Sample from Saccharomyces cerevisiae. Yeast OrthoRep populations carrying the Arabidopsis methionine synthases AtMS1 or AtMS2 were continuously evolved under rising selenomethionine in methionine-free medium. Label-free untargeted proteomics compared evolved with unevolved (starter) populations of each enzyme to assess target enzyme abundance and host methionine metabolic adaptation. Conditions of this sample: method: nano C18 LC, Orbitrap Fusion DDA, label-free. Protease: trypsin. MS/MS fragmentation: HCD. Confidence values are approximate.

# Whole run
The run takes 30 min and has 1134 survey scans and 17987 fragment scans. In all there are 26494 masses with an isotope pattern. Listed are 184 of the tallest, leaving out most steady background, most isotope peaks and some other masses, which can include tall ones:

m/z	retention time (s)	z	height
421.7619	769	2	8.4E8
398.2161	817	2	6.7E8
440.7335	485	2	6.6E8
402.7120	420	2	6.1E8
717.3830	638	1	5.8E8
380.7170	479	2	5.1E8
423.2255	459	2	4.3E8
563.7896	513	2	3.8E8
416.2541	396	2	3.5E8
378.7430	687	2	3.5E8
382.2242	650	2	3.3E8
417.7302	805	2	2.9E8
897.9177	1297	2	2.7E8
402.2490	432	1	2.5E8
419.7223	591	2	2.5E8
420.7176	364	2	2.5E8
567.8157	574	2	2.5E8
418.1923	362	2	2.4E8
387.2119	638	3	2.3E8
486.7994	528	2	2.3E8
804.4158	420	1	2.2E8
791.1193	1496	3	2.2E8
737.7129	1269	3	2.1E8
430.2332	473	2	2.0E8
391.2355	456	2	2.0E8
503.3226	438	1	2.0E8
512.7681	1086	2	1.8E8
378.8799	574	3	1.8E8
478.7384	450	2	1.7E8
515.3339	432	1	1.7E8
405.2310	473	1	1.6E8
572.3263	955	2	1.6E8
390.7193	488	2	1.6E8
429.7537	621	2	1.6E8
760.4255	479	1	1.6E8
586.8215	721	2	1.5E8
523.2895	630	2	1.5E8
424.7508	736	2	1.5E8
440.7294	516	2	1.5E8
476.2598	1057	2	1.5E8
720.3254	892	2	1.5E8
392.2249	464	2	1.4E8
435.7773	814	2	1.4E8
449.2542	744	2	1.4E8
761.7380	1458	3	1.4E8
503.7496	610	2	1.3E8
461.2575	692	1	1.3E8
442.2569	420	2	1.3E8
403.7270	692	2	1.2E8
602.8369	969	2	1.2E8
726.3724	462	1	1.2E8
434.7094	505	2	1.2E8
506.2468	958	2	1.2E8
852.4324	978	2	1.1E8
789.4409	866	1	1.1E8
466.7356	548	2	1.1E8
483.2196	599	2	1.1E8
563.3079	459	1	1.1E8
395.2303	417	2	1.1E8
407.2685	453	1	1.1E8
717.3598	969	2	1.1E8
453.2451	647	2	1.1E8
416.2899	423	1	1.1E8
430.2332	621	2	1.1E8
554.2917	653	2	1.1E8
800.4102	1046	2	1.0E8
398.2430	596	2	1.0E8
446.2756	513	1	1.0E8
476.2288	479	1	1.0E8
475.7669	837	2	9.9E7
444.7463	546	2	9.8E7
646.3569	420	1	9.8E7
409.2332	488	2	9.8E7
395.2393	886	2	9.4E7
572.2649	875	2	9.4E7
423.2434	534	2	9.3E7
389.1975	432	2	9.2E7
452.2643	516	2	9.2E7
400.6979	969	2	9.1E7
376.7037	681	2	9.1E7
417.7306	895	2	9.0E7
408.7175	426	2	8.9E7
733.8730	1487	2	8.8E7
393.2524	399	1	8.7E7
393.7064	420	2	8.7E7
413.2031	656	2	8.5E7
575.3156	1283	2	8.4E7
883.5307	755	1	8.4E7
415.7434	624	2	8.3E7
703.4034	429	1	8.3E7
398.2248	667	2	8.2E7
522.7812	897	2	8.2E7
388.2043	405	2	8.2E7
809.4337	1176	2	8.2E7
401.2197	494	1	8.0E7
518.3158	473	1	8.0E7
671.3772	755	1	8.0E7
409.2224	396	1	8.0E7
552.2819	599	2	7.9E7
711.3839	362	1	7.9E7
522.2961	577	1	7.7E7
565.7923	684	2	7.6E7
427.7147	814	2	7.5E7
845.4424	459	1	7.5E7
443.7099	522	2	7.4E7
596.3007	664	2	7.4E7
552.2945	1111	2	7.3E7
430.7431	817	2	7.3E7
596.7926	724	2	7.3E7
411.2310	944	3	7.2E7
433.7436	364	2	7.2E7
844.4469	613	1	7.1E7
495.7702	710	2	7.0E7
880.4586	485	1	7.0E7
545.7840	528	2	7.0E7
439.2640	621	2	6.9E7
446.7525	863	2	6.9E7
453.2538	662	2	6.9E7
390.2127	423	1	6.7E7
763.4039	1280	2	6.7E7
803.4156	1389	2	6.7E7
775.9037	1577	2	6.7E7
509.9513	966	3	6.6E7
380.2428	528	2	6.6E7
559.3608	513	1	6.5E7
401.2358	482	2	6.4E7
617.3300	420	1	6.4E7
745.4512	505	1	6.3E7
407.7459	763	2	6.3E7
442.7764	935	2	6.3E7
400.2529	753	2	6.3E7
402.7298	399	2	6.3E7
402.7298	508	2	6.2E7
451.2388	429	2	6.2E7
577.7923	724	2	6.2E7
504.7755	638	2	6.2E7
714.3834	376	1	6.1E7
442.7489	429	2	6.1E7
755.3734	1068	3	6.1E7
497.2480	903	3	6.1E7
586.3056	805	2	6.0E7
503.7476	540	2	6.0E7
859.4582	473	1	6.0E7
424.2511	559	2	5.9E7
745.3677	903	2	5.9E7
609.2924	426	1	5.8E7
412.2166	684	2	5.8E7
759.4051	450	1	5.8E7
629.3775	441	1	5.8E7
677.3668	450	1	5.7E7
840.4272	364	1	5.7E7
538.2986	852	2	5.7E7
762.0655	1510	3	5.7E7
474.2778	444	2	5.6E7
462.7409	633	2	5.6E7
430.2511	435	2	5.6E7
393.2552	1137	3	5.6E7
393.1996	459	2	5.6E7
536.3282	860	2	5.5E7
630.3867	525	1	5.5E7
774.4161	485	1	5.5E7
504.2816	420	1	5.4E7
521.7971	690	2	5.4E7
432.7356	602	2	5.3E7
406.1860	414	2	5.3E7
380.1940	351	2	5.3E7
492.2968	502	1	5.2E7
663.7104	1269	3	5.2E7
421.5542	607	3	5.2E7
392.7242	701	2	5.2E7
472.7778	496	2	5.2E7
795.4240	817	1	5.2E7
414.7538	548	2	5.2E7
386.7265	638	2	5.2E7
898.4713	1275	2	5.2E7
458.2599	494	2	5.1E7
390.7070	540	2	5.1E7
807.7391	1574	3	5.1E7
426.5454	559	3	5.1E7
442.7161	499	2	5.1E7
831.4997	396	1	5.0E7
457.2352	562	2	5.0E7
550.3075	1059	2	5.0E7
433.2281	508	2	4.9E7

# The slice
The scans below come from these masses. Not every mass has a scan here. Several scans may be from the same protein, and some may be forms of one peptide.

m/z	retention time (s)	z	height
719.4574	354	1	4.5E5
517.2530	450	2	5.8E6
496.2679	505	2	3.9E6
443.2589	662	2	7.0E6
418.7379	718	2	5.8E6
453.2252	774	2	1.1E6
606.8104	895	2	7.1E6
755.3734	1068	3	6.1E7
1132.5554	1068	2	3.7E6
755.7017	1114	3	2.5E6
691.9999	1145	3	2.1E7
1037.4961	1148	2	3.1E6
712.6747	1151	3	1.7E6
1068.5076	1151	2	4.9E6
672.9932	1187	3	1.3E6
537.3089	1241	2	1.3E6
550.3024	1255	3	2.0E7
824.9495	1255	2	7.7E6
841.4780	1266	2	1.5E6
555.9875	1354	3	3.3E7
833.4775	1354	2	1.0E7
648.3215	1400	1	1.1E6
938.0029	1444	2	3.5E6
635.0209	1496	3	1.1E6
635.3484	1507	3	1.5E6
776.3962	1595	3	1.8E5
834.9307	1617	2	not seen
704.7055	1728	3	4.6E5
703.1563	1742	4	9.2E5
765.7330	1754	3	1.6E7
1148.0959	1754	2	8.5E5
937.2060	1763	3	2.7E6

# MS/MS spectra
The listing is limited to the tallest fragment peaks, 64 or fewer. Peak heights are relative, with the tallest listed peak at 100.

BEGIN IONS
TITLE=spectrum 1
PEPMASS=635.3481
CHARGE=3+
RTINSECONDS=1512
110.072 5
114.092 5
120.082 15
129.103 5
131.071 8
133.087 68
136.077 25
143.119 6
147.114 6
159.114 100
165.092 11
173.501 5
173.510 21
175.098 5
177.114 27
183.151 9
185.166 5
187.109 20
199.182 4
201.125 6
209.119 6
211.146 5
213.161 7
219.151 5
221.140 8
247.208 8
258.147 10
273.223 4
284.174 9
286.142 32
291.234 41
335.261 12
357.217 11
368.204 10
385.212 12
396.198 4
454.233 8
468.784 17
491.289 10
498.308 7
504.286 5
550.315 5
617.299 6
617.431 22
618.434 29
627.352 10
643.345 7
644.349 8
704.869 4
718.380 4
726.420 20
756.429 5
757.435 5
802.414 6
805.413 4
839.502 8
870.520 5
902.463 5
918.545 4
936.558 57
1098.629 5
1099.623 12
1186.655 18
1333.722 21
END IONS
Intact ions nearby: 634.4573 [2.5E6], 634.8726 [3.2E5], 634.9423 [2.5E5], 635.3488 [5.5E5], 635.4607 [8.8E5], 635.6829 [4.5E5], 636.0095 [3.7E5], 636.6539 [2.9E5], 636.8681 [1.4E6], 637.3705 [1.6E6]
Best hit: SVN[Deamidated]GLVFSYPIVETIHK
Confidence: fairly confident
Ion assignments: imm. H (110.07) | imm. F (120.08) | y1-H2O (129.10) | imm. Y (136.08) | y1 (147.11) | a2 (159.11) | int(PI-CO) (183.15) | int(LV-CO) (185.17) | b2 (187.11) | int(PI) (211.15) | int(LV) (213.16) | y2 (284.17) | int(N[Deamidated]GL) (286.14) | int(VN[Deamidated]GL) (385.21) | b5-H2O (454.23) | y8^2 (468.78) | y4 (498.31) | y9^2 (550.32) | y5 (627.35) | b7 (718.38) | y6 (726.42) | b8 (805.41) | y7 (839.50) | y8-H2O (918.55) | y8 (936.56) | y9 (1099.62) | y10 (1186.66) | y11 (1333.72)

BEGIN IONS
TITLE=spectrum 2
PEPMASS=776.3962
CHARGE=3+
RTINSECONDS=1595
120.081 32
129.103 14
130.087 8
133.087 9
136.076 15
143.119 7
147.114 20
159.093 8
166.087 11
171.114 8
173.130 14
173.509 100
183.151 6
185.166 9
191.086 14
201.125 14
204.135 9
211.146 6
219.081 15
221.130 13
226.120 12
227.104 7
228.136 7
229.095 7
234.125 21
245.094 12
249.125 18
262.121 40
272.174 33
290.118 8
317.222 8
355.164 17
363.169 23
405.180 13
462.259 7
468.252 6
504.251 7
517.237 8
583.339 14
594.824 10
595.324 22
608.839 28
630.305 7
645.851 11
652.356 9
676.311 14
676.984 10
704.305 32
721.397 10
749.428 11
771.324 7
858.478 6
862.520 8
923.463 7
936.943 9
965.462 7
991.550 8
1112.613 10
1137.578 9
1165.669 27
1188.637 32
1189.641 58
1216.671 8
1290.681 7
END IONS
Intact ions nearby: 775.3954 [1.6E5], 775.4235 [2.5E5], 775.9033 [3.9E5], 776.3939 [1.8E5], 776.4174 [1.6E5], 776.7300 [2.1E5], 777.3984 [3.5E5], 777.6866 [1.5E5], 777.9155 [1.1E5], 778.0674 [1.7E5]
Best hit: M[Oxidation]AAFM[Oxidation]ALQHEPPLPIWSLDK
Confidence: fairly confident
Ion assignments: imm. F (120.08) | y1-H2O (129.10) | y1-NH3 (130.09) | y1 (147.11) | imm. W (159.09) | a2 (191.09) | b2 (219.08) | b3-CH4SO (226.12) | a3 (262.12) | b3 (290.12) | y4 (462.26) | b9^2 (517.24) | y10^2 (583.34) | y7 (858.48) | y10 (1165.67)

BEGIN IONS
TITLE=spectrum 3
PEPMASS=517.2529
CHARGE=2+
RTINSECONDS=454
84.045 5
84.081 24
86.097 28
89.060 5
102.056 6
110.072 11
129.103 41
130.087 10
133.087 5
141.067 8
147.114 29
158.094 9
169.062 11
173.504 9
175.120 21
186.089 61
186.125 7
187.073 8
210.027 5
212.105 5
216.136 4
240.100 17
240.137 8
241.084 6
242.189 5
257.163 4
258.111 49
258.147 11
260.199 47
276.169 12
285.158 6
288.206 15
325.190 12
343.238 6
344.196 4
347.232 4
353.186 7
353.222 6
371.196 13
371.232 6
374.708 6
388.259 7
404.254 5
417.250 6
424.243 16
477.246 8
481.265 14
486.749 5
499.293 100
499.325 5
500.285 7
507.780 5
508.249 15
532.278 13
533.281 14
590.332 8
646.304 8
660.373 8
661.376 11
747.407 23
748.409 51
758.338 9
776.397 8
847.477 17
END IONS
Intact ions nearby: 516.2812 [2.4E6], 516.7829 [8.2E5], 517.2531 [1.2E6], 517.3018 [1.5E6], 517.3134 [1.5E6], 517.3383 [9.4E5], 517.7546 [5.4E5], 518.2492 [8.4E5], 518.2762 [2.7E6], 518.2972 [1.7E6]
Best hit: QEGELSNTR
Confidence: confident
Ion assignments: imm. E-H2O (84.05) | imm. L/I (86.10) | imm. E (102.06) | y1-NH3 (158.09) | y1 (175.12) | b2-H2O (240.10) | b2-NH3 (241.08) | b2 (258.11) | y2 (276.17) | y4 (477.25) | p-H2O^2 (508.25) | y5 (590.33) | b7 (758.34) | y7 (776.40)

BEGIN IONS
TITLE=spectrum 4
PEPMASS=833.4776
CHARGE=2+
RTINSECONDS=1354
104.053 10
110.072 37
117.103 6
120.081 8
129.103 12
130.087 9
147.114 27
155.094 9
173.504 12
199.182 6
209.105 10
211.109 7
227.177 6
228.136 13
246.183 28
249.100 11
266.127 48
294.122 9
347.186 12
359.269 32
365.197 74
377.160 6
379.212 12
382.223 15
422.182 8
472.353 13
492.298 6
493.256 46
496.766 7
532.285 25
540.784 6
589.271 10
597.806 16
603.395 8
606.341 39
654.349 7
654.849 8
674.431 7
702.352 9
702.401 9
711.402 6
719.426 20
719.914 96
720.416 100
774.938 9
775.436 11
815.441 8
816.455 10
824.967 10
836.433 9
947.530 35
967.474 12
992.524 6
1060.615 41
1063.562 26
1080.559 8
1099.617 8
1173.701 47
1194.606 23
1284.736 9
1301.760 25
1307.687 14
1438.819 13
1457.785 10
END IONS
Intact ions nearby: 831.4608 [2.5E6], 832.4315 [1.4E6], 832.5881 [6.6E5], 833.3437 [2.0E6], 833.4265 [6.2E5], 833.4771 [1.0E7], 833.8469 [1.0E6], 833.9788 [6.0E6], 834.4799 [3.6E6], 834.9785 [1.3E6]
Best hit: VQHQLIDSAAMILVK
Confidence: confident
Ion assignments: imm. M (104.05) | imm. H (110.07) | y1-H2O (129.10) | y1-NH3 (130.09) | y1 (147.11) | int(LI-CO) (199.18) | b2-NH3 (211.11) | int(LI) (227.18) | b2 (228.14) | y2 (246.18) | int(QH) (266.13) | b3-H2O (347.19) | y3 (359.27) | b3 (365.20) | int(HQL) (379.21) | y4 (472.35) | int(HQLI) (492.30) | b4 (493.26) | b9^2 (496.77) | b10^2 (532.29) | b11^2 (597.81) | y5 (603.40) | b5 (606.34) | b12^2 (654.35) | b12^2 13C (654.85) | y6 (674.43) | b6-NH3 (702.40) | y13-NH3^2 (711.40) | b6 (719.43) | y13^2 (719.91) | y13^2 13C (720.42) | y14-H2O^2 (774.94) | y14-NH3^2 (775.44) | p-NH3^2 (824.97) | y9 (947.53) | b9 (992.52) | y10 (1060.62) | b10 (1063.56) | y11 (1173.70) | b11 (1194.61) | y12-NH3 (1284.74) | y12 (1301.76) | b12 (1307.69) | y13 (1438.82)

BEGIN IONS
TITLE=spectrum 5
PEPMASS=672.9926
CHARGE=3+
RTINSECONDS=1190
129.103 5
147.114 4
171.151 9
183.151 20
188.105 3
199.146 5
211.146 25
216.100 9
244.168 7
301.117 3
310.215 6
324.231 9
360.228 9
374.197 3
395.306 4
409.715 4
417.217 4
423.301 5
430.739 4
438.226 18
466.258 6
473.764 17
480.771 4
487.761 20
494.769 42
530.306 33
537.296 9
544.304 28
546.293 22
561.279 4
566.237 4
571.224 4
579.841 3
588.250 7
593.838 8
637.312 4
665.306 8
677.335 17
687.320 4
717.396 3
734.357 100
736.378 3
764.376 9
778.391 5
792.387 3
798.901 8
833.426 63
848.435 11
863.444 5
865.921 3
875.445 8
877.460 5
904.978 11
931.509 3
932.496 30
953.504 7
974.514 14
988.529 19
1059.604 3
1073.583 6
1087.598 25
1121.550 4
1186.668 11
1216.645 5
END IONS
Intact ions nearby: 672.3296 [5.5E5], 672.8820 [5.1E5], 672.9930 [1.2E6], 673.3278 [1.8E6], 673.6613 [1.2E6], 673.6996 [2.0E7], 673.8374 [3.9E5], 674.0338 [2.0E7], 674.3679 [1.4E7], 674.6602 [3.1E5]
Best hit: NTAFGLYEPCHGSAPDLPK
Confidence: leaning
Ion assignments: y1-H2O (129.10) | y1 (147.11) | a2 (188.11) | b2 (216.10) | y2 (244.17) | y11^2 (561.28) | y15^2 (792.39) | y16^2 (865.92) | y11 (1121.55)

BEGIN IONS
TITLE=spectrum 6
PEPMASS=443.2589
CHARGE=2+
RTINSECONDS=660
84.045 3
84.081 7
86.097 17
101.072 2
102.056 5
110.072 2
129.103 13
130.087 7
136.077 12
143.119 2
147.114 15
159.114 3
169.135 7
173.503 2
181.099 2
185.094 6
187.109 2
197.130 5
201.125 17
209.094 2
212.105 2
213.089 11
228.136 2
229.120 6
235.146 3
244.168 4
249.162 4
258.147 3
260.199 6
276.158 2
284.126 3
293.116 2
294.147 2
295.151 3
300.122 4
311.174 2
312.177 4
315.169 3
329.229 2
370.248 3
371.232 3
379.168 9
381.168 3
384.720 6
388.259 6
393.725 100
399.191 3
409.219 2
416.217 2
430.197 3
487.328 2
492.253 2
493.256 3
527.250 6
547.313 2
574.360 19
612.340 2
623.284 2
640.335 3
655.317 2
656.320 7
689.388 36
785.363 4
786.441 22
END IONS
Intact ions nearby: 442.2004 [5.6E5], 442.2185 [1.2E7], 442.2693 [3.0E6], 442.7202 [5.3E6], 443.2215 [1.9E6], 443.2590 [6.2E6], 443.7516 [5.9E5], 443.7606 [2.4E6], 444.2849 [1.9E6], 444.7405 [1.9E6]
Best hit: VPDSVQLK
Confidence: confident
Ion assignments: imm. Q-NH3 (84.05) | imm. K-NH3 (84.08) | imm. L/I (86.10) | imm. Q (101.07) | y1-H2O (129.10) | y1-NH3 (130.09) | y1 (147.11) | int(SV-CO) (159.11) | a2 (169.14) | int(PD-CO) (185.09) | int(SV) (187.11) | b2 (197.13) | int(PD) (213.09) | int(VQ) (228.14) | y4^2 (244.17) | y2 (260.20) | b3-H2O (294.15) | int(PDS) (300.12) | int(SVQ) (315.17) | y3-H2O (370.25) | y3-NH3 (371.23) | y7-H2O^2 (384.72) | y3 (388.26) | y7^2 (393.73) | b4 (399.19) | int(DSVQ) (430.20) | y4 (487.33) | int(PDSVQ) (527.25) | y5 (574.36) | int(PDSVQL) (640.34) | y6 (689.39) | y7 (786.44)

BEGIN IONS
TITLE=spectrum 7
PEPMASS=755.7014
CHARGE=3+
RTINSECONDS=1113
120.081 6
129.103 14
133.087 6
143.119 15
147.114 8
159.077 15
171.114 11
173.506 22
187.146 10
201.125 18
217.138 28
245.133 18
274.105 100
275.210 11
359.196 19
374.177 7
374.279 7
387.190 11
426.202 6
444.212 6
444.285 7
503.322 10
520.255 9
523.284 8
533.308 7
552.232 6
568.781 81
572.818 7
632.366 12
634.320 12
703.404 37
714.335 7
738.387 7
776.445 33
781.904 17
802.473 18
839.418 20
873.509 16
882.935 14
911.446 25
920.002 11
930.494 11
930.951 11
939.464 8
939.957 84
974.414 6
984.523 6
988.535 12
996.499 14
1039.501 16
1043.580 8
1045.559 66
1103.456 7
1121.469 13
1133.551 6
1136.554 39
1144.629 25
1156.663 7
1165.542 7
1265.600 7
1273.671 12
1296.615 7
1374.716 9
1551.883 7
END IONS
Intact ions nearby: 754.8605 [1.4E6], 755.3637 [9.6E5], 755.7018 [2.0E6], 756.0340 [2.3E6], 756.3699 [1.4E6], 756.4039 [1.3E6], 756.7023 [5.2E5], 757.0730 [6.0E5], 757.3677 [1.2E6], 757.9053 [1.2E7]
Best hit: TGDLGGSN[Deamidated]STTEVGDAVAEEVKK
Confidence: confident
Ion assignments: y1-H2O (129.10) | int(LG-CO) (143.12) | y1 (147.11) | b2 (159.08) | int(LG) (171.11) | b3 (274.11) | y2 (275.21) | a4 (359.20) | y3 (374.28) | b4 (387.19) | b5-H2O (426.20) | b5 (444.21) | y4 (503.32) | y10^2 (523.28) | y11^2 (572.82) | y5 (632.37) | y6 (703.40) | y14^2 (738.39) | y15^2 (781.90) | y7 (802.47) | y16^2 (839.42) | y8 (873.51) | y17^2 (882.94) | y18^2 (911.45) | y19-H2O^2 (930.95) | y19^2 (939.96) | b11-H2O (974.41) | y9 (988.54) | y20^2 (996.50) | y10 (1045.56) | b12-H2O (1103.46) | b12 (1121.47) | y11 (1144.63) | y12 (1273.67) | y13 (1374.72)

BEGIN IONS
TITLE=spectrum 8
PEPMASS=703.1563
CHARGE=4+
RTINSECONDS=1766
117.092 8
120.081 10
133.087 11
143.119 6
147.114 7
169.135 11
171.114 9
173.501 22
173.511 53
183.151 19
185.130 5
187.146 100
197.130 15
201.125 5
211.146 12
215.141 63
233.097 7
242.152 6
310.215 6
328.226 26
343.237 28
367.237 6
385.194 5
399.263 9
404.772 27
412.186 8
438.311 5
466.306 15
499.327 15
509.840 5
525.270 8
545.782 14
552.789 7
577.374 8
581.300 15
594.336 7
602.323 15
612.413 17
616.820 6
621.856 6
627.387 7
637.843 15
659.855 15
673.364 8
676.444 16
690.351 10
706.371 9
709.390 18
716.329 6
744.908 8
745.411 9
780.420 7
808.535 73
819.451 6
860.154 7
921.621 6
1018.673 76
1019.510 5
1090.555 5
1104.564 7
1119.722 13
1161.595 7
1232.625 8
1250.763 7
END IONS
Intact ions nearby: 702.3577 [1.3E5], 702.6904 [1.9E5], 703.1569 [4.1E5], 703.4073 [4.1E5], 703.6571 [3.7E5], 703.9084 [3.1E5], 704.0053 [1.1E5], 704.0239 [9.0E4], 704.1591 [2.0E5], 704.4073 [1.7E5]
Best hit: TIIAGAGGAAHLPGMVAAMTPLPVIGVPVK
Confidence: confident
Ion assignments: int(VA-CO) (143.12) | y1 (147.11) | int(VA) (171.11) | int(LP-CO) (183.15) | int(IA) (185.13) | a2 (187.15) | b2-H2O (197.13) | int(LP) (211.15) | b2 (215.14) | int(MT) (233.10) | int(IAG) (242.15) | b3-H2O (310.22) | b3 (328.23) | y3 (343.24) | int(PVIG) (367.24) | int(PGMV) (385.19) | b4 (399.26) | y8^2 (404.77) | int(PVIGV) (466.31) | y5 (499.33) | y10^2 (509.84) | int(PLPVIG) (577.37) | b14^2 (594.34) | y6 (612.41) | b15^2 (659.86) | b16^2 (709.39) | b17^2 (744.91) | b17^2 13C (745.41) | y8 (808.54) | y9 (921.62) | y10 (1018.67) | y11 (1119.72) | y12 (1250.76)

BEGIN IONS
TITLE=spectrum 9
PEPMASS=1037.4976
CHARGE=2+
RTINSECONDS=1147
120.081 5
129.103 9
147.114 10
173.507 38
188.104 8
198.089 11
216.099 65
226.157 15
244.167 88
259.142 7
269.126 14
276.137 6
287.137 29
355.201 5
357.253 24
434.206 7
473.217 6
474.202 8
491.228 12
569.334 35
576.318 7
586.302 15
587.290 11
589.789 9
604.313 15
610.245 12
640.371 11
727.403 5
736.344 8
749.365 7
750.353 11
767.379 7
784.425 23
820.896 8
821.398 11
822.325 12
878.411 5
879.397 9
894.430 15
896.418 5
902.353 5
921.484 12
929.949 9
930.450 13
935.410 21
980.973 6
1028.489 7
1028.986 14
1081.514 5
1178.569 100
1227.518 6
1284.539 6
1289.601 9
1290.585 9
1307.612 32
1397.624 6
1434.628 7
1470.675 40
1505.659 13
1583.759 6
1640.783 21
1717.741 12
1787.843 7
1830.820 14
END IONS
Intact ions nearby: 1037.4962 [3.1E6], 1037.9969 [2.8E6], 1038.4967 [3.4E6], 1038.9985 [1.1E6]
Best hit: NTAFGLYEPC[Carbamidomethyl]HGSAPDLPK
Confidence: confident
Ion assignments: imm. F (120.08) | y1-H2O (129.10) | y1 (147.11) | a2 (188.10) | b2-H2O (198.09) | b2 (216.10) | y2-H2O (226.16) | y2 (244.17) | a3 (259.14) | b3-H2O (269.13) | int(AFG) (276.14) | b3 (287.14) | y3 (357.25) | b4 (434.21) | b5-H2O (473.22) | b5-NH3 (474.20) | b5 (491.23) | y5 (569.33) | a6 (576.32) | b6-H2O (586.30) | b6-NH3 (587.29) | y11^2 (589.79) | b6 (604.31) | int(PC[Carbamidomethyl]HGSA) (610.25) | y6 (640.37) | y7 (727.40) | b7-H2O (749.37) | b7-NH3 (750.35) | b7 (767.38) | y8 (784.43) | y15^2 (820.90) | y15^2 13C (821.40) | b8-H2O (878.41) | b8-NH3 (879.40) | y16^2 (894.43) | b8 (896.42) | y9 (921.48) | y17^2 (929.95) | y17^2 13C (930.45) | p-H2O^2 (1028.49) | p-NH3^2 (1028.99) | y10 (1081.51) | y11 (1178.57) | y12-H2O (1289.60) | y12-NH3 (1290.59) | y12 (1307.61) | b13 (1434.63) | y13 (1470.68) | b14 (1505.66) | y14 (1583.76) | y15 (1640.78) | b16 (1717.74) | y16 (1787.84) | b17 (1830.82)

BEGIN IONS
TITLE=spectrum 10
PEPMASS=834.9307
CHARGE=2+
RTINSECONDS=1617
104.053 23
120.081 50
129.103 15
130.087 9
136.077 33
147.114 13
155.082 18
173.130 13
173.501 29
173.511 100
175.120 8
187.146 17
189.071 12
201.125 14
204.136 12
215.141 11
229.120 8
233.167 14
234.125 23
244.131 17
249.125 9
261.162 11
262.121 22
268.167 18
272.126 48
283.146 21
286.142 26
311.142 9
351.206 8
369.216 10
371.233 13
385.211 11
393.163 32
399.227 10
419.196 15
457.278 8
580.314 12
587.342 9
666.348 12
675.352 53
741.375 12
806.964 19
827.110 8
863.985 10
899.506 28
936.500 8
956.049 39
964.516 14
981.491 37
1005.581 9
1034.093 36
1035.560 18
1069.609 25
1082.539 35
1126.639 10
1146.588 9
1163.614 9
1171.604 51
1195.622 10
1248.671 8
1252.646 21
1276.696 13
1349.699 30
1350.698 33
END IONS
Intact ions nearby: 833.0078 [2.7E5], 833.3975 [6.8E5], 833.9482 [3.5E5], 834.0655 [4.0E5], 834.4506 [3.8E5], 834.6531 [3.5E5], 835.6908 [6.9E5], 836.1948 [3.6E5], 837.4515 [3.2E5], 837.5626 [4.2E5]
Best hit: NFMIQAGDIVFGTQK
Confidence: confident
Ion assignments: imm. M (104.05) | imm. F (120.08) | y1-H2O (129.10) | y1-NH3 (130.09) | y1 (147.11) | a2 (234.13) | b2 (262.12) | b3 (393.16) | y5 (580.31) | y9 (964.52) | y10 (1035.56) | y11-NH3 (1146.59) | y11 (1163.61) | y12 (1276.70)

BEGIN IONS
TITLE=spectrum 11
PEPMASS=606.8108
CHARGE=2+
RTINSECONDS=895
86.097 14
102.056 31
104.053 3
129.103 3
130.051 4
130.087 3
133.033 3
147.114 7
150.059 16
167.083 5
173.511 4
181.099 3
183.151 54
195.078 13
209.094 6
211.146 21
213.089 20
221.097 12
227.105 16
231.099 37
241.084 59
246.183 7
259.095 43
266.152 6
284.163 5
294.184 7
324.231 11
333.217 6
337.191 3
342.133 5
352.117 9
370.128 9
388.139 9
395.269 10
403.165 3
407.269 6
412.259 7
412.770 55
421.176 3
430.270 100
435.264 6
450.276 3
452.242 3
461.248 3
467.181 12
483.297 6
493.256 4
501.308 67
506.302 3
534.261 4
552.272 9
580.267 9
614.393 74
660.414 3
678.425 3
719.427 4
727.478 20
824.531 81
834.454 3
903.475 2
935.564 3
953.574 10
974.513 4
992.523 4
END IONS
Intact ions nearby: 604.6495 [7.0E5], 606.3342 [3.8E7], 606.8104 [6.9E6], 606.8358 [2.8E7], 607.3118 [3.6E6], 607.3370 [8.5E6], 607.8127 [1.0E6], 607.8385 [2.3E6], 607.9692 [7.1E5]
Against scan 4, the neutral mass is about 453.33 Da lighter. The peaks in common include that scan's b4, b6 and b9. Shifted by that mass: scan 4's y5 to 150.06 (y1 here), y6 to 221.10 (y2 here).
Best hit: VQHQLIDSAAM
Confidence: fairly confident
Ion assignments: imm. L/I (86.10) | imm. M (104.05) | y1 (150.06) | y2 (221.10) | b8-H2O^2 (452.24) | b8^2 (461.25) | b4 (493.26) | b6 (719.43) | b7 (834.45) | b8-H2O (903.48) | b9-H2O (974.51) | b9 (992.52)

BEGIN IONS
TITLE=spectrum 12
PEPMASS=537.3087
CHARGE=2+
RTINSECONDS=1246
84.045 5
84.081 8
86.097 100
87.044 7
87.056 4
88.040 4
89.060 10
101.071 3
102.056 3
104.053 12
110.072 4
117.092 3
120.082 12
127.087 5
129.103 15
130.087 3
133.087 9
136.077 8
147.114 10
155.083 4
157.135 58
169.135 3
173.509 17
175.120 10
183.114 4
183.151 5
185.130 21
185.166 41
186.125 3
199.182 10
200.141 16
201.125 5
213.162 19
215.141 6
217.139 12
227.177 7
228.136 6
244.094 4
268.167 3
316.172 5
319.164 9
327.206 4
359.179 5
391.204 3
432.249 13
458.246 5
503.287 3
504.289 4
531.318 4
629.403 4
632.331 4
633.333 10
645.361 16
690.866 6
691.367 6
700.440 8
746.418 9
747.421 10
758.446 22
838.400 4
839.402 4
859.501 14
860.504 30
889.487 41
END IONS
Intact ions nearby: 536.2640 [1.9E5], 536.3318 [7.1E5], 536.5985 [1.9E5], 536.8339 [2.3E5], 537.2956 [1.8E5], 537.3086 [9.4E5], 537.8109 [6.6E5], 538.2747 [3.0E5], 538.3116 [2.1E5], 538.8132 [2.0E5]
Best hit: AIMLNVLGDK
Confidence: confident
Ion assignments: imm. K-NH3 (84.08) | imm. L/I (86.10) | imm. N (87.06) | imm. D (88.04) | imm. M (104.05) | y1-H2O (129.10) | y1-NH3 (130.09) | y1 (147.11) | a2 (157.14) | b2 (185.13) | int(VL-CO) (185.17) | int(LN-CO) (200.14) | int(VL) (213.16) | int(LN) (228.14) | b3 (316.17) | y3 (319.16) | int(LNV) (327.21) | int(MLN) (359.18) | y4 (432.25) | int(MLNV) (458.25) | y5 (531.32) | y6 (645.36) | y7 (758.45) | y8 (889.49)

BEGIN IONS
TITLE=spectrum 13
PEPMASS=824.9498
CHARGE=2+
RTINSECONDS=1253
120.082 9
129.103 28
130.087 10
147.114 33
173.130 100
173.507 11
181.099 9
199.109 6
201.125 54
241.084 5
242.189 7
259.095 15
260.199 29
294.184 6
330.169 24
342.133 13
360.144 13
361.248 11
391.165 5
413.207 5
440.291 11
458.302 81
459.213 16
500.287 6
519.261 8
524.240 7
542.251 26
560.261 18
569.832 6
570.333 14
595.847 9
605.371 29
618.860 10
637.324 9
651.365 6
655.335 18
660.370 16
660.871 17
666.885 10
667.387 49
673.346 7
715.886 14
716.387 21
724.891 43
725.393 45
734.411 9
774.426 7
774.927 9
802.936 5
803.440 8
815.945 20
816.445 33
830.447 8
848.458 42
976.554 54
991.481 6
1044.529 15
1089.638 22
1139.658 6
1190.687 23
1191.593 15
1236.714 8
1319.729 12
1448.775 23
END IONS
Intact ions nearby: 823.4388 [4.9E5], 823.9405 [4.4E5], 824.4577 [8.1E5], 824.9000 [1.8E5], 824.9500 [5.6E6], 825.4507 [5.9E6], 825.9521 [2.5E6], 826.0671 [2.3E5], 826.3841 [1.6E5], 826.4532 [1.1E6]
Best hit: TVEETIKNEFPTLK
Confidence: confident
Ion assignments: imm. F (120.08) | y1-H2O (129.10) | y1-NH3 (130.09) | y1 (147.11) | a2 (173.13) | int(PT-H2O) (181.10) | int(PT) (199.11) | b2 (201.13) | int(EE-H2O) (241.08) | y2-H2O (242.19) | int(EE) (259.10) | y2 (260.20) | b3 (330.17) | int(EET-H2O) (342.13) | int(EET) (360.14) | y3 (361.25) | int(NEF) (391.17) | y4-H2O (440.29) | y4 (458.30) | b4 (459.21) | int(KNEF) (519.26) | b5-H2O (542.25) | b5 (560.26) | y10^2 (595.85) | y5 (605.37) | y11-H2O^2 (651.37) | b6-H2O (655.34) | y11^2 (660.37) | y11^2 13C (660.87) | b6 (673.35) | y12-H2O^2 (715.89) | y12-H2O^2 13C (716.39) | y12^2 (724.89) | y12^2 13C (725.39) | y6 (734.41) | y13^2 (774.43) | y13^2 13C (774.93) | p-H2O^2 (815.95) | p-NH3^2 (816.45) | y7-H2O (830.45) | y7 (848.46) | y8 (976.55) | b9 (1044.53) | y9 (1089.64) | y10 (1190.69) | b10 (1191.59) | y11 (1319.73) | y12 (1448.78)

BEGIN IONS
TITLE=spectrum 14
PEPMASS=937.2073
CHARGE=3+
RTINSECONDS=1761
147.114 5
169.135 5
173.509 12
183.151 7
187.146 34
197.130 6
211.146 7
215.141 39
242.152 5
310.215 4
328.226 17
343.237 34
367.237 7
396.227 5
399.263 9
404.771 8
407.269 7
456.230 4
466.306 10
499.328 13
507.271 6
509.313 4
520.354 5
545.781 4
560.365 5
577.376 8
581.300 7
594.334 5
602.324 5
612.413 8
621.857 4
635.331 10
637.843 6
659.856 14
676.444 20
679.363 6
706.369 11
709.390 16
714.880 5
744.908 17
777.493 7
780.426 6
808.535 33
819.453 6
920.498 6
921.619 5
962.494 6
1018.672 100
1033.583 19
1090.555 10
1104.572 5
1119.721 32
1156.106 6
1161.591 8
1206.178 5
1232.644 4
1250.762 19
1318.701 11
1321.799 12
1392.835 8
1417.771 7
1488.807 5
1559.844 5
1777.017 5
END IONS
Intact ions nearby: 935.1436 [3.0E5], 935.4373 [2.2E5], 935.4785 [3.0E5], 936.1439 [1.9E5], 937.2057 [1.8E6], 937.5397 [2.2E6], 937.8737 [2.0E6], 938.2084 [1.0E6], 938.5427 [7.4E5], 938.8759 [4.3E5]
Same neutral mass as scan 8, in a different charge state and at about the same time. Shared peaks include that scan's y5, y6, y8, y8^2, y9, y10, y11 and y12.
Best hit: TIIAGAGGAAHLPGMVAAMTPLPVIGVPVK
Confidence: confident
Ion assignments: y1 (147.11) | int(LP-CO) (183.15) | a2 (187.15) | b2-H2O (197.13) | int(LP) (211.15) | b2 (215.14) | int(IAG) (242.15) | b3-H2O (310.22) | b3 (328.23) | y3 (343.24) | int(PVIG) (367.24) | b4 (399.26) | y8^2 (404.77) | int(PLPV) (407.27) | int(PGMVA) (456.23) | int(PVIGV) (466.31) | y5 (499.33) | b6-H2O (509.31) | int(PLPVI) (520.35) | y11^2 (560.37) | int(PLPVIG) (577.38) | b14^2 (594.33) | y6 (612.41) | b15^2 (659.86) | b16^2 (709.39) | b17^2 (744.91) | b18^2 (780.43) | y8 (808.54) | b11 (920.50) | y9 (921.62) | y10 (1018.67) | b12 (1033.58) | y11 (1119.72) | y26^2 (1206.18) | y12 (1250.76) | b15 (1318.70) | y13 (1321.80) | y14 (1392.84) | b16 (1417.77) | b17 (1488.81) | b18 (1559.84) | y18 (1777.02)

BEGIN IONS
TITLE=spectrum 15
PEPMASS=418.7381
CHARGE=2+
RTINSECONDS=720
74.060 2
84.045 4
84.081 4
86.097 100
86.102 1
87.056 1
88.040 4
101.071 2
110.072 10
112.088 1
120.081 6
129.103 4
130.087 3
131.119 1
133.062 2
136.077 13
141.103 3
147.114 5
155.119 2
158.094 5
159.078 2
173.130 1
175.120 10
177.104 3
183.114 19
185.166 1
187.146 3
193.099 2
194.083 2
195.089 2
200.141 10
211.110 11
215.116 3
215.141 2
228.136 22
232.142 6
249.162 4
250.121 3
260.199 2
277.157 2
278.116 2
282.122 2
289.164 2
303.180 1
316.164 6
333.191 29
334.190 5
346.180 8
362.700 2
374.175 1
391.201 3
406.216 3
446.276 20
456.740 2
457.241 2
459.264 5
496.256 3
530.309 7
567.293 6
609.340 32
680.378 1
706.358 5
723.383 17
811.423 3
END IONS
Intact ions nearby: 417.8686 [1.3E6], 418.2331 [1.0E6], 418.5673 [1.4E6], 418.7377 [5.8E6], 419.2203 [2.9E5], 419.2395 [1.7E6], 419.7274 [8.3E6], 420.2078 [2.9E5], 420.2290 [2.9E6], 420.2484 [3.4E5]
Best hit: LNYITGR
Confidence: confident
Ion assignments: imm. T (74.06) | imm. L/I (86.10) | imm. N (87.06) | imm. R-NH3 (112.09) | imm. Y (136.08) | y1-NH3 (158.09) | int(TG) (159.08) | y1 (175.12) | int(IT-CO) (187.15) | a2 (200.14) | b2-NH3 (211.11) | y2-NH3 (215.12) | int(IT) (215.14) | b2 (228.14) | y2 (232.14) | int(YI-CO) (249.16) | int(NY-CO) (250.12) | int(YI) (277.16) | int(NY) (278.12) | y3-NH3 (316.16) | y3 (333.19) | b3-NH3 (374.18) | b3 (391.20) | y4 (446.28) | y5 (609.34) | y6-NH3 (706.36) | y6 (723.38)

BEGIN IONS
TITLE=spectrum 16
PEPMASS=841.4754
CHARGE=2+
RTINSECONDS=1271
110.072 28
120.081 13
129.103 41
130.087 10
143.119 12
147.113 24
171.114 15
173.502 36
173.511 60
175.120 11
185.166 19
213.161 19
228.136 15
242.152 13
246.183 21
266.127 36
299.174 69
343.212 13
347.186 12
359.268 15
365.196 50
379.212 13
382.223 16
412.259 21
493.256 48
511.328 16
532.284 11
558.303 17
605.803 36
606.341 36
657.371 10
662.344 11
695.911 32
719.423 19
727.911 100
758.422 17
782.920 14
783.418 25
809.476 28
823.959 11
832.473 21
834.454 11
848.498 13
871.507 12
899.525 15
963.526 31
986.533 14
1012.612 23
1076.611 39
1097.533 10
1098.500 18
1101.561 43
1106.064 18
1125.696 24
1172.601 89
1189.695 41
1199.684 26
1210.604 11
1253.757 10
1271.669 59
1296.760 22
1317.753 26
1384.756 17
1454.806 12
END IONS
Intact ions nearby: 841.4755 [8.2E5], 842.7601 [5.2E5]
Relative to scan 4, the neutral mass is about 16.00 Da heavier. Recurring here: scan 4's b3, b4, b5, b6, b10^2, y1, y2 and y3. Shifted by that mass, divided by the ion's charge: that scan's b11 to 1210.60, b11^2 to 605.80, b12^2 to 662.34, y9 to 963.53, y10 to 1076.61.
Best hit: VQHQLIDSAAM[Oxidation]ILVK
Confidence: confident
Ion assignments: imm. H (110.07) | y1-H2O (129.10) | y1-NH3 (130.09) | y1 (147.11) | int(LV-CO) (185.17) | int(LV) (213.16) | b2 (228.14) | int(QL) (242.15) | y2 (246.18) | int(QH) (266.13) | b3-H2O (347.19) | y3 (359.27) | b3 (365.20) | int(HQL) (379.21) | b4 (493.26) | b10^2 (532.28) | b11^2 (605.80) | b5 (606.34) | b12^2 (662.34) | y13-CH4SO^2 (695.91) | b6 (719.42) | y13^2 (727.91) | p-CH4SO^2 (809.48) | p-H2O^2 (832.47) | b7 (834.45) | y8 (848.50) | y9-CH4SO (899.53) | y9 (963.53) | y10-CH4SO (1012.61) | y10 (1076.61) | y11-CH4SO (1125.70) | y11 (1189.70) | b11 (1210.60) | y12-CH4SO (1253.76) | y12 (1317.75) | y13 (1454.81)

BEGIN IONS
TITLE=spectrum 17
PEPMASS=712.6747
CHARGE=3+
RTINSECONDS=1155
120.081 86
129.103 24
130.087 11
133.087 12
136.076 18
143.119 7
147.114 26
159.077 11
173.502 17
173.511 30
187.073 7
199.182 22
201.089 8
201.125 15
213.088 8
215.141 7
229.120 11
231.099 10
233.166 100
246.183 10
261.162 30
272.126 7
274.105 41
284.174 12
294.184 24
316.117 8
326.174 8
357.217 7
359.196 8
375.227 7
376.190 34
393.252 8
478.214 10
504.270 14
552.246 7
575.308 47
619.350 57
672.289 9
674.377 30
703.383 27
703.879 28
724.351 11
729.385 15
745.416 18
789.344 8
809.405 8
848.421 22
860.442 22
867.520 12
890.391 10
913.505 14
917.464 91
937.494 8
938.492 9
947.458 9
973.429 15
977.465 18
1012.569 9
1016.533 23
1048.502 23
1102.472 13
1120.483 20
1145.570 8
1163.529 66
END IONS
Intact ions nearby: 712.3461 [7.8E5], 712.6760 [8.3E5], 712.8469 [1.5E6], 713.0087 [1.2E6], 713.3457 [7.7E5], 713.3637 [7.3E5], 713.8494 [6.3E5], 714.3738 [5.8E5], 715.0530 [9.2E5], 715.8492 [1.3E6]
Compared with scan 7, the neutral mass is about 129.08 Da lighter. Shared peaks include that scan's b2, b3 and y1.
Best hit: TGDLGGSNSTTEVGDAVAEEVK
Confidence: confident
Ion assignments: y1-H2O (129.10) | y1-NH3 (130.09) | y1 (147.11) | b2 (159.08) | y2 (246.18) | int(VGD) (272.13) | b3 (274.11) | y3-H2O (357.22) | y3 (375.23) | y4 (504.27) | y5 (575.31) | y6 (674.38) | y7 (745.42) | b9 (789.34) | y8 (860.44) | b10 (890.39) | y9 (917.46) | b11-H2O (973.43) | y10 (1016.53) | b12-H2O (1102.47) | b12 (1120.48) | y11 (1145.57)
Another precursor seems to contribute: FLDAENDPEVFK (2+), giving b2 (261.16) | y2 (294.18) | b3 (376.19) | y3 (393.25) | y5 (619.35) | y7 (848.42) | y8 (977.47) | y9 (1048.50) | y10 (1163.53)

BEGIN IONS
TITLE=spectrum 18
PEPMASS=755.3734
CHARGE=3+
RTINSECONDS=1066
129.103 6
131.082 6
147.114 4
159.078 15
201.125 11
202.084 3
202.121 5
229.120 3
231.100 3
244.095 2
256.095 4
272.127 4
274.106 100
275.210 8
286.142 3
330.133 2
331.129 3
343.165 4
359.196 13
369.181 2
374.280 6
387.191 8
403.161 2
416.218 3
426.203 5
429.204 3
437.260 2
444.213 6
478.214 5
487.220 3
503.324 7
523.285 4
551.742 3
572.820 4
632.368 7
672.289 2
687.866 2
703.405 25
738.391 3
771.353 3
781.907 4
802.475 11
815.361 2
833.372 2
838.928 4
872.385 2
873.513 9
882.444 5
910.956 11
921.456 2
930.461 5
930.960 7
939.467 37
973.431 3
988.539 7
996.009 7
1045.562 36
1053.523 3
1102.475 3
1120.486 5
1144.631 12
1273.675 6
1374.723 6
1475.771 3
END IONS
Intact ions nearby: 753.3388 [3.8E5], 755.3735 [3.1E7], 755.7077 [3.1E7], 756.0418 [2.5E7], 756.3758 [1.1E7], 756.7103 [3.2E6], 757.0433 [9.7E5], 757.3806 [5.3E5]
Relative to scan 7, this peptide measures about 0.98 Da lighter. Shared peaks include that scan's y10, y10^2, y11, y11^2, y12, y13, y14^2 and y15^2. Moved by the same mass, divided by the ion's charge: scan 7's b12 to 1120.49, y16^2 to 838.93, y17^2 to 882.44, y18^2 to 910.96, y19^2 to 939.47.
Best hit: TGDLGGSNSTTEVGDAVAEEVKK
Confidence: confident
Ion assignments: y1-H2O (129.10) | a2 (131.08) | y1 (147.11) | b2 (159.08) | int(DL-CO) (201.13) | int(SN) (202.08) | int(DL) (229.12) | int(TE) (231.10) | int(GDA) (244.10) | b3-H2O (256.10) | int(VGD) (272.13) | b3 (274.11) | y2 (275.21) | int(GDL) (286.14) | int(AEE) (330.13) | int(GDLG) (343.17) | a4 (359.20) | b4-H2O (369.18) | y3 (374.28) | b4 (387.19) | a5 (416.22) | b5-H2O (426.20) | int(VAEE) (429.20) | y8^2 (437.26) | b5 (444.21) | y4 (503.32) | y10^2 (523.29) | y11^2 (572.82) | y5 (632.37) | y13^2 (687.87) | y6 (703.41) | y14^2 (738.39) | y15^2 (781.91) | y7 (802.48) | y16^2 (838.93) | b10-H2O (872.39) | y8 (873.51) | y17^2 (882.44) | y18^2 (910.96) | y19-H2O^2 (930.46) | y19-NH3^2 (930.96) | y19^2 (939.47) | b11-H2O (973.43) | y9 (988.54) | y20^2 (996.01) | y10 (1045.56) | y21^2 (1053.52) | b12-H2O (1102.48) | b12 (1120.49) | y11 (1144.63) | y12 (1273.68) | y13 (1374.72) | y14 (1475.77)

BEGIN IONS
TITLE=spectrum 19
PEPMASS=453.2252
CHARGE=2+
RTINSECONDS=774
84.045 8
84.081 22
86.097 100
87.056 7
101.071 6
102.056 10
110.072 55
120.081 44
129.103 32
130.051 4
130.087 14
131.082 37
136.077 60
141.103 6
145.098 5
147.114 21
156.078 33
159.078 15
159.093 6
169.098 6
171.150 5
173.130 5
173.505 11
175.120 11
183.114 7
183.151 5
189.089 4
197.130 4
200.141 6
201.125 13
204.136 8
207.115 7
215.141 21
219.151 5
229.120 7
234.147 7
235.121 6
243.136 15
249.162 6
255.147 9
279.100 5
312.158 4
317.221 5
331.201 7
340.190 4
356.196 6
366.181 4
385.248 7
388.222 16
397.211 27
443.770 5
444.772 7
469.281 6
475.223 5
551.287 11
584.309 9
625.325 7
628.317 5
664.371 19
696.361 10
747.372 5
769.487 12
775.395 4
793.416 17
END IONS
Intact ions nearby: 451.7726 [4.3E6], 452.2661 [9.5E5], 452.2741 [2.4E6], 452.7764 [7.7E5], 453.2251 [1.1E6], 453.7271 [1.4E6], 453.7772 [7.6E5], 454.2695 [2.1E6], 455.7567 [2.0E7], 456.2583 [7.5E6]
Best hit: SAYDLTVH
Confidence: fairly confident
Ion assignments: imm. L/I (86.10) | imm. H (110.07) | a2 (131.08) | imm. Y (136.08) | y1 (156.08) | b2 (159.08) | y2 (255.15) | y3 (356.20) | y4 (469.28) | y5 (584.31) | y6 (747.37)

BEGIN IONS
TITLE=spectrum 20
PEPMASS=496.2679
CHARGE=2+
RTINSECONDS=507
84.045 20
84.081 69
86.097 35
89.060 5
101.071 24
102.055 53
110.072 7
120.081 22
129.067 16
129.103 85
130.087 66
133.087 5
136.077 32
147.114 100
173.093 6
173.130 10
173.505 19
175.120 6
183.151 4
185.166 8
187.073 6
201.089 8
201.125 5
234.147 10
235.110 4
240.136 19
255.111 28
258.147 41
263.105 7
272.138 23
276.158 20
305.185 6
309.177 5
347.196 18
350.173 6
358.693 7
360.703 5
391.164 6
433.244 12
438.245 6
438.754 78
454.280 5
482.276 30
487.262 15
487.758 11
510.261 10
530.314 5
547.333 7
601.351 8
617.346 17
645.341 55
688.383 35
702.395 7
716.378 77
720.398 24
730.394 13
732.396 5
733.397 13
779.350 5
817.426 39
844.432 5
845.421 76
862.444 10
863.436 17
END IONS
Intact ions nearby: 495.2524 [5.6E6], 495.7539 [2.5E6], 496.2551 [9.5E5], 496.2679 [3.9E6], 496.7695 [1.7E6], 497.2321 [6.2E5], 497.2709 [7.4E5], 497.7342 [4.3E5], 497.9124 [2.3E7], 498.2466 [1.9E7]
Best hit: DRPLYAEK
Confidence: confident
Ion assignments: imm. E-H2O (84.05) | imm. K-NH3 (84.08) | imm. L/I (86.10) | imm. E (102.06) | y1-H2O (129.10) | y1-NH3 (130.09) | imm. Y (136.08) | y1 (147.11) | int(AE-CO) (173.09) | int(AE) (201.09) | int(YA) (235.11) | b2-NH3 (255.11) | y2-H2O (258.15) | b2 (272.14) | y2 (276.16) | y3 (347.20) | b6^2 (358.69) | y6^2 (360.70) | y7^2 (438.75) | a4 (454.28) | b4 (482.28) | p-H2O^2 (487.26) | p-NH3^2 (487.76) | y4 (510.26) | int(RPLY) (530.31) | a5 (617.35) | b5 (645.34) | a6 (688.38) | b6 (716.38) | y6 (720.40) | a7 (817.43) | b7 (845.42)

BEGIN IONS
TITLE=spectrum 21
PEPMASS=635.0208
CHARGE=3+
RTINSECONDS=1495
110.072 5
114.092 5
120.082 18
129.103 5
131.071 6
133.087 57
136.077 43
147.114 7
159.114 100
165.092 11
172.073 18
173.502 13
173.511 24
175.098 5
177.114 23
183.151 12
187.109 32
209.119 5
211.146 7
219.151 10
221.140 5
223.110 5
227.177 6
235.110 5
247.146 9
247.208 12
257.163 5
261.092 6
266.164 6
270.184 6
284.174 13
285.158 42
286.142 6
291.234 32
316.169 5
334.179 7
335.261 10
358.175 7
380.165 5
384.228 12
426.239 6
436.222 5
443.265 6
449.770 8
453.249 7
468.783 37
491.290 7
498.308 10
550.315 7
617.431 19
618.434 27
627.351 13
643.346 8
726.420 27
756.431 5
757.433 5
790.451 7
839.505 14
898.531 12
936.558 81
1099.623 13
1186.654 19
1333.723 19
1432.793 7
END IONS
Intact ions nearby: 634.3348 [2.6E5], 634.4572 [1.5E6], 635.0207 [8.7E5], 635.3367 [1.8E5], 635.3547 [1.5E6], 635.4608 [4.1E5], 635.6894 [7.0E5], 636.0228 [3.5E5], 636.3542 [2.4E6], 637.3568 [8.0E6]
Compared with scan 1, this peptide measures about 0.98 Da lighter. Shared peaks include that scan's y6, y7, y8, y8^2, y9, y9^2, y10 and y11.
Best hit: SVNGLVFSYPIVETIHK
Confidence: confident
Ion assignments: imm. H (110.07) | imm. F (120.08) | y1-H2O (129.10) | imm. Y (136.08) | y1 (147.11) | a2 (159.11) | int(NG) (172.07) | int(PI-CO) (183.15) | b2 (187.11) | int(PI) (211.15) | int(VF-CO) (219.15) | int(FS) (235.11) | int(VF) (247.15) | y2-H2O (266.16) | int(GLV) (270.18) | y2 (284.17) | int(NGL) (285.16) | int(VFS-H2O) (316.17) | int(VFS) (334.18) | b4 (358.18) | int(VNGL) (384.23) | b5-H2O (453.25) | y8^2 (468.78) | y4 (498.31) | y9^2 (550.32) | y5 (627.35) | y6 (726.42) | y7 (839.51) | y8 (936.56) | y9 (1099.62) | y10 (1186.65) | y11 (1333.72) | y12 (1432.79)

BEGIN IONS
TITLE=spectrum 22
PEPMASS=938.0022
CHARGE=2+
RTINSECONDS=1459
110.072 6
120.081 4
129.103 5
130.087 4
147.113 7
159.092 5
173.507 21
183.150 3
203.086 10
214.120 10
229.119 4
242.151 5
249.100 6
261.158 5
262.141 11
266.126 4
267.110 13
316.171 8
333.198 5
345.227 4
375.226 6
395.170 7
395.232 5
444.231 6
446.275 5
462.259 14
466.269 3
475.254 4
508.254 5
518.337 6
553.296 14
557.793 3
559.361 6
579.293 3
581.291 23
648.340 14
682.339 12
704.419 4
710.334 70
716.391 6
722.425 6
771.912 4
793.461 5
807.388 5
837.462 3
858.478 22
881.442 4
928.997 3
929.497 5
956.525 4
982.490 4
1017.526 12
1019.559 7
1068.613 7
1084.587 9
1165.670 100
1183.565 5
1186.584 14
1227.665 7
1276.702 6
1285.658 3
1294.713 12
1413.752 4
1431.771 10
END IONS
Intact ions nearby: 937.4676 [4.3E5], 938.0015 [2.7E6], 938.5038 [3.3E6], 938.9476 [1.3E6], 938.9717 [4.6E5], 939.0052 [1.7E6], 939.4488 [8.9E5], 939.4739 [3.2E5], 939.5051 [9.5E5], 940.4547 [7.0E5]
Relative to scan 2, the neutral mass is about 452.18 Da lighter. The peaks in common include scan 2's y1, y4, y7 and y10.
Best hit: MALQHEPPLPIWSLDK
Confidence: confident
Ion assignments: imm. H (110.07) | y1-H2O (129.10) | y1-NH3 (130.09) | y1 (147.11) | imm. W (159.09) | b2 (203.09) | int(LD) (229.12) | int(LQ) (242.15) | int(HE-H2O) (249.10) | y2 (262.14) | int(QH) (266.13) | int(HE) (267.11) | b3 (316.17) | y3 (375.23) | int(QHE) (395.17) | b4 (444.23) | y4 (462.26) | int(LQHE) (508.25) | int(PPLPI) (518.34) | a5 (553.30) | b10^2 (557.79) | b5 (581.29) | y5 (648.34) | a6 (682.34) | int(PPLPIW) (704.42) | b6 (710.33) | y12^2 (716.39) | y13-NH3^2 (771.91) | b7 (807.39) | y7 (858.48) | p-H2O^2 (929.00) | p-NH3^2 (929.50) | b9 (1017.53) | y9 (1068.61) | y10 (1165.67) | b11 (1227.67) | y11-H2O (1276.70) | y11 (1294.71) | b12 (1413.75) | y12 (1431.77)

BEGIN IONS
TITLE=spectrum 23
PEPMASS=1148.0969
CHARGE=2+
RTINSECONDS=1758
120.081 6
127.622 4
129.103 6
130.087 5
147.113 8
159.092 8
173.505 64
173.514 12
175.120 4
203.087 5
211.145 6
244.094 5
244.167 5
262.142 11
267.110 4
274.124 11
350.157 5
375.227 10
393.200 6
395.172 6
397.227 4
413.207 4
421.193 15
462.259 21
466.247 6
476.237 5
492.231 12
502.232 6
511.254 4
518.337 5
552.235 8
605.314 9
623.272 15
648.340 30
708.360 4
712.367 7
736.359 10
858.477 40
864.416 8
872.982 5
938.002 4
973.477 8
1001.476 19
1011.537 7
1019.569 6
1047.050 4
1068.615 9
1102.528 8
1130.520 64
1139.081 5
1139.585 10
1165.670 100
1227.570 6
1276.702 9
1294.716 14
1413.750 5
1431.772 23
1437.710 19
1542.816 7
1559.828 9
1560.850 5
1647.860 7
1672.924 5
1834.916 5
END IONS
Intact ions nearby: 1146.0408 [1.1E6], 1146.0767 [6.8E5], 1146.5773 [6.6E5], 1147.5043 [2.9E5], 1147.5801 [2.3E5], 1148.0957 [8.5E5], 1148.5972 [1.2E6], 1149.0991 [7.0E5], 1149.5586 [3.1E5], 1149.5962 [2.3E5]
Compared with scan 2, the neutral mass is about 31.99 Da lighter. Shared peaks include that scan's y1, y4, y7 and y10.
Best hit: MAAFMALQHEPPLPIWSLDK
Confidence: confident
Ion assignments: imm. F (120.08) | y1-H2O (129.10) | y1-NH3 (130.09) | y1 (147.11) | imm. W (159.09) | b2 (203.09) | int(PL) (211.15) | y2 (262.14) | int(HE) (267.11) | b3 (274.12) | int(AFM) (350.16) | y3 (375.23) | a4 (393.20) | int(QHE) (395.17) | int(PIW) (397.23) | b4 (421.19) | y4 (462.26) | int(WSLD) (502.23) | int(PPLPI) (518.34) | b5 (552.24) | b6 (623.27) | y5 (648.34) | a7 (708.36) | int(PIWSLD) (712.37) | b7 (736.36) | y7 (858.48) | b8 (864.42) | y16^2 (938.00) | a9 (973.48) | b9 (1001.48) | y17^2 (1011.54) | y18^2 (1047.05) | y9 (1068.62) | a10 (1102.53) | b10 (1130.52) | p-H2O^2 (1139.08) | p-NH3^2 (1139.59) | y10 (1165.67) | b11 (1227.57) | y11-H2O (1276.70) | y11 (1294.72) | y12-H2O (1413.75) | y12 (1431.77) | b13 (1437.71) | y13-NH3 (1542.82) | y13 (1559.83) | b15 (1647.86) | y14 (1672.92)

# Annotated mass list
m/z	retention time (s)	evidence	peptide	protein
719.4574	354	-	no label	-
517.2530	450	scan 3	QEGELSNTR	NPL3
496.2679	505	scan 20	DRPLYAEK	ADE2
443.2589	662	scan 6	VPDSVQLK	ADE2
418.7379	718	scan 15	LNYITGR	ADE2
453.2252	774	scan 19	SAYDLTVH	GRS1
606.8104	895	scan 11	VQHQLIDSAAM	LEU2
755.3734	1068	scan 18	TGDLGGSNSTTEVGDAVAEEVKK	LEU2
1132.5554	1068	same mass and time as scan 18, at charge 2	TGDLGGSNSTTEVGDAVAEEVKK	LEU2
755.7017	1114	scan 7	TGDLGGSN[Deamidated]STTEVGDAVAEEVKK	LEU2
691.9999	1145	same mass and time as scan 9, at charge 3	NTAFGLYEPC[Carbamidomethyl]HGSAPDLPK	LEU2
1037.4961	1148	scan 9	NTAFGLYEPC[Carbamidomethyl]HGSAPDLPK	LEU2
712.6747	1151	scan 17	TGDLGGSNSTTEVGDAVAEEVK	LEU2
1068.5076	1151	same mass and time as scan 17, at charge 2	TGDLGGSNSTTEVGDAVAEEVK	LEU2
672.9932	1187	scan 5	NTAFGLYEPCHGSAPDLPK (uncertain)	LEU2, if the peptide is right
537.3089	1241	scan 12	AIMLNVLGDK	ADE2
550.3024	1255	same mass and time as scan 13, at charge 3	TVEETIKNEFPTLK	LEU2
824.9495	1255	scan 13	TVEETIKNEFPTLK	LEU2
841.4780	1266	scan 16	VQHQLIDSAAM[Oxidation]ILVK	LEU2
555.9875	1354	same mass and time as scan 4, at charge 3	VQHQLIDSAAMILVK	LEU2
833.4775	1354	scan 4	VQHQLIDSAAMILVK	LEU2
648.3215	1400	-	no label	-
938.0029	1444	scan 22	MALQHEPPLPIWSLDK	LEU2
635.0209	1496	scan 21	SVNGLVFSYPIVETIHK	ADE2
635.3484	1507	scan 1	SVN[Deamidated]GLVFSYPIVETIHK	ADE2
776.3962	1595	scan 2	M[Oxidation]AAFM[Oxidation]ALQHEPPLPIWSLDK	LEU2
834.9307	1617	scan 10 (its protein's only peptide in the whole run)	NFMIQAGDIVFGTQK	CPR7 (rests on one peptide)
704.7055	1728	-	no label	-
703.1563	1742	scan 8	TIIAGAGGAAHLPGMVAAMTPLPVIGVPVK	ADE2
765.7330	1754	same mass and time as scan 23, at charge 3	MAAFMALQHEPPLPIWSLDK	LEU2
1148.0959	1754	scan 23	MAAFMALQHEPPLPIWSLDK	LEU2
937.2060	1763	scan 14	TIIAGAGGAAHLPGMVAAMTPLPVIGVPVK	ADE2

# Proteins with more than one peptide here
- Scans 1, 6, 8, 12, 14, 15, 20 and 21: 6 peptides of Phosphoribosylaminoimidazole carboxylase (ADE2, P21264). These scans cover residues 177-184, 199-215, 228-235, 316-325, 376-382 and 460-489 of its 571 residues.
- Scans 2, 4, 7, 9, 11, 13, 16, 17, 18, 22 and 23: 8 peptides of 3-isopropylmalate dehydrogenase (LEU2, P04173). These scans cover residues 173-192, 205-233, 278-296 and 339-361 of its 364 residues. Scan 5 may belong here too.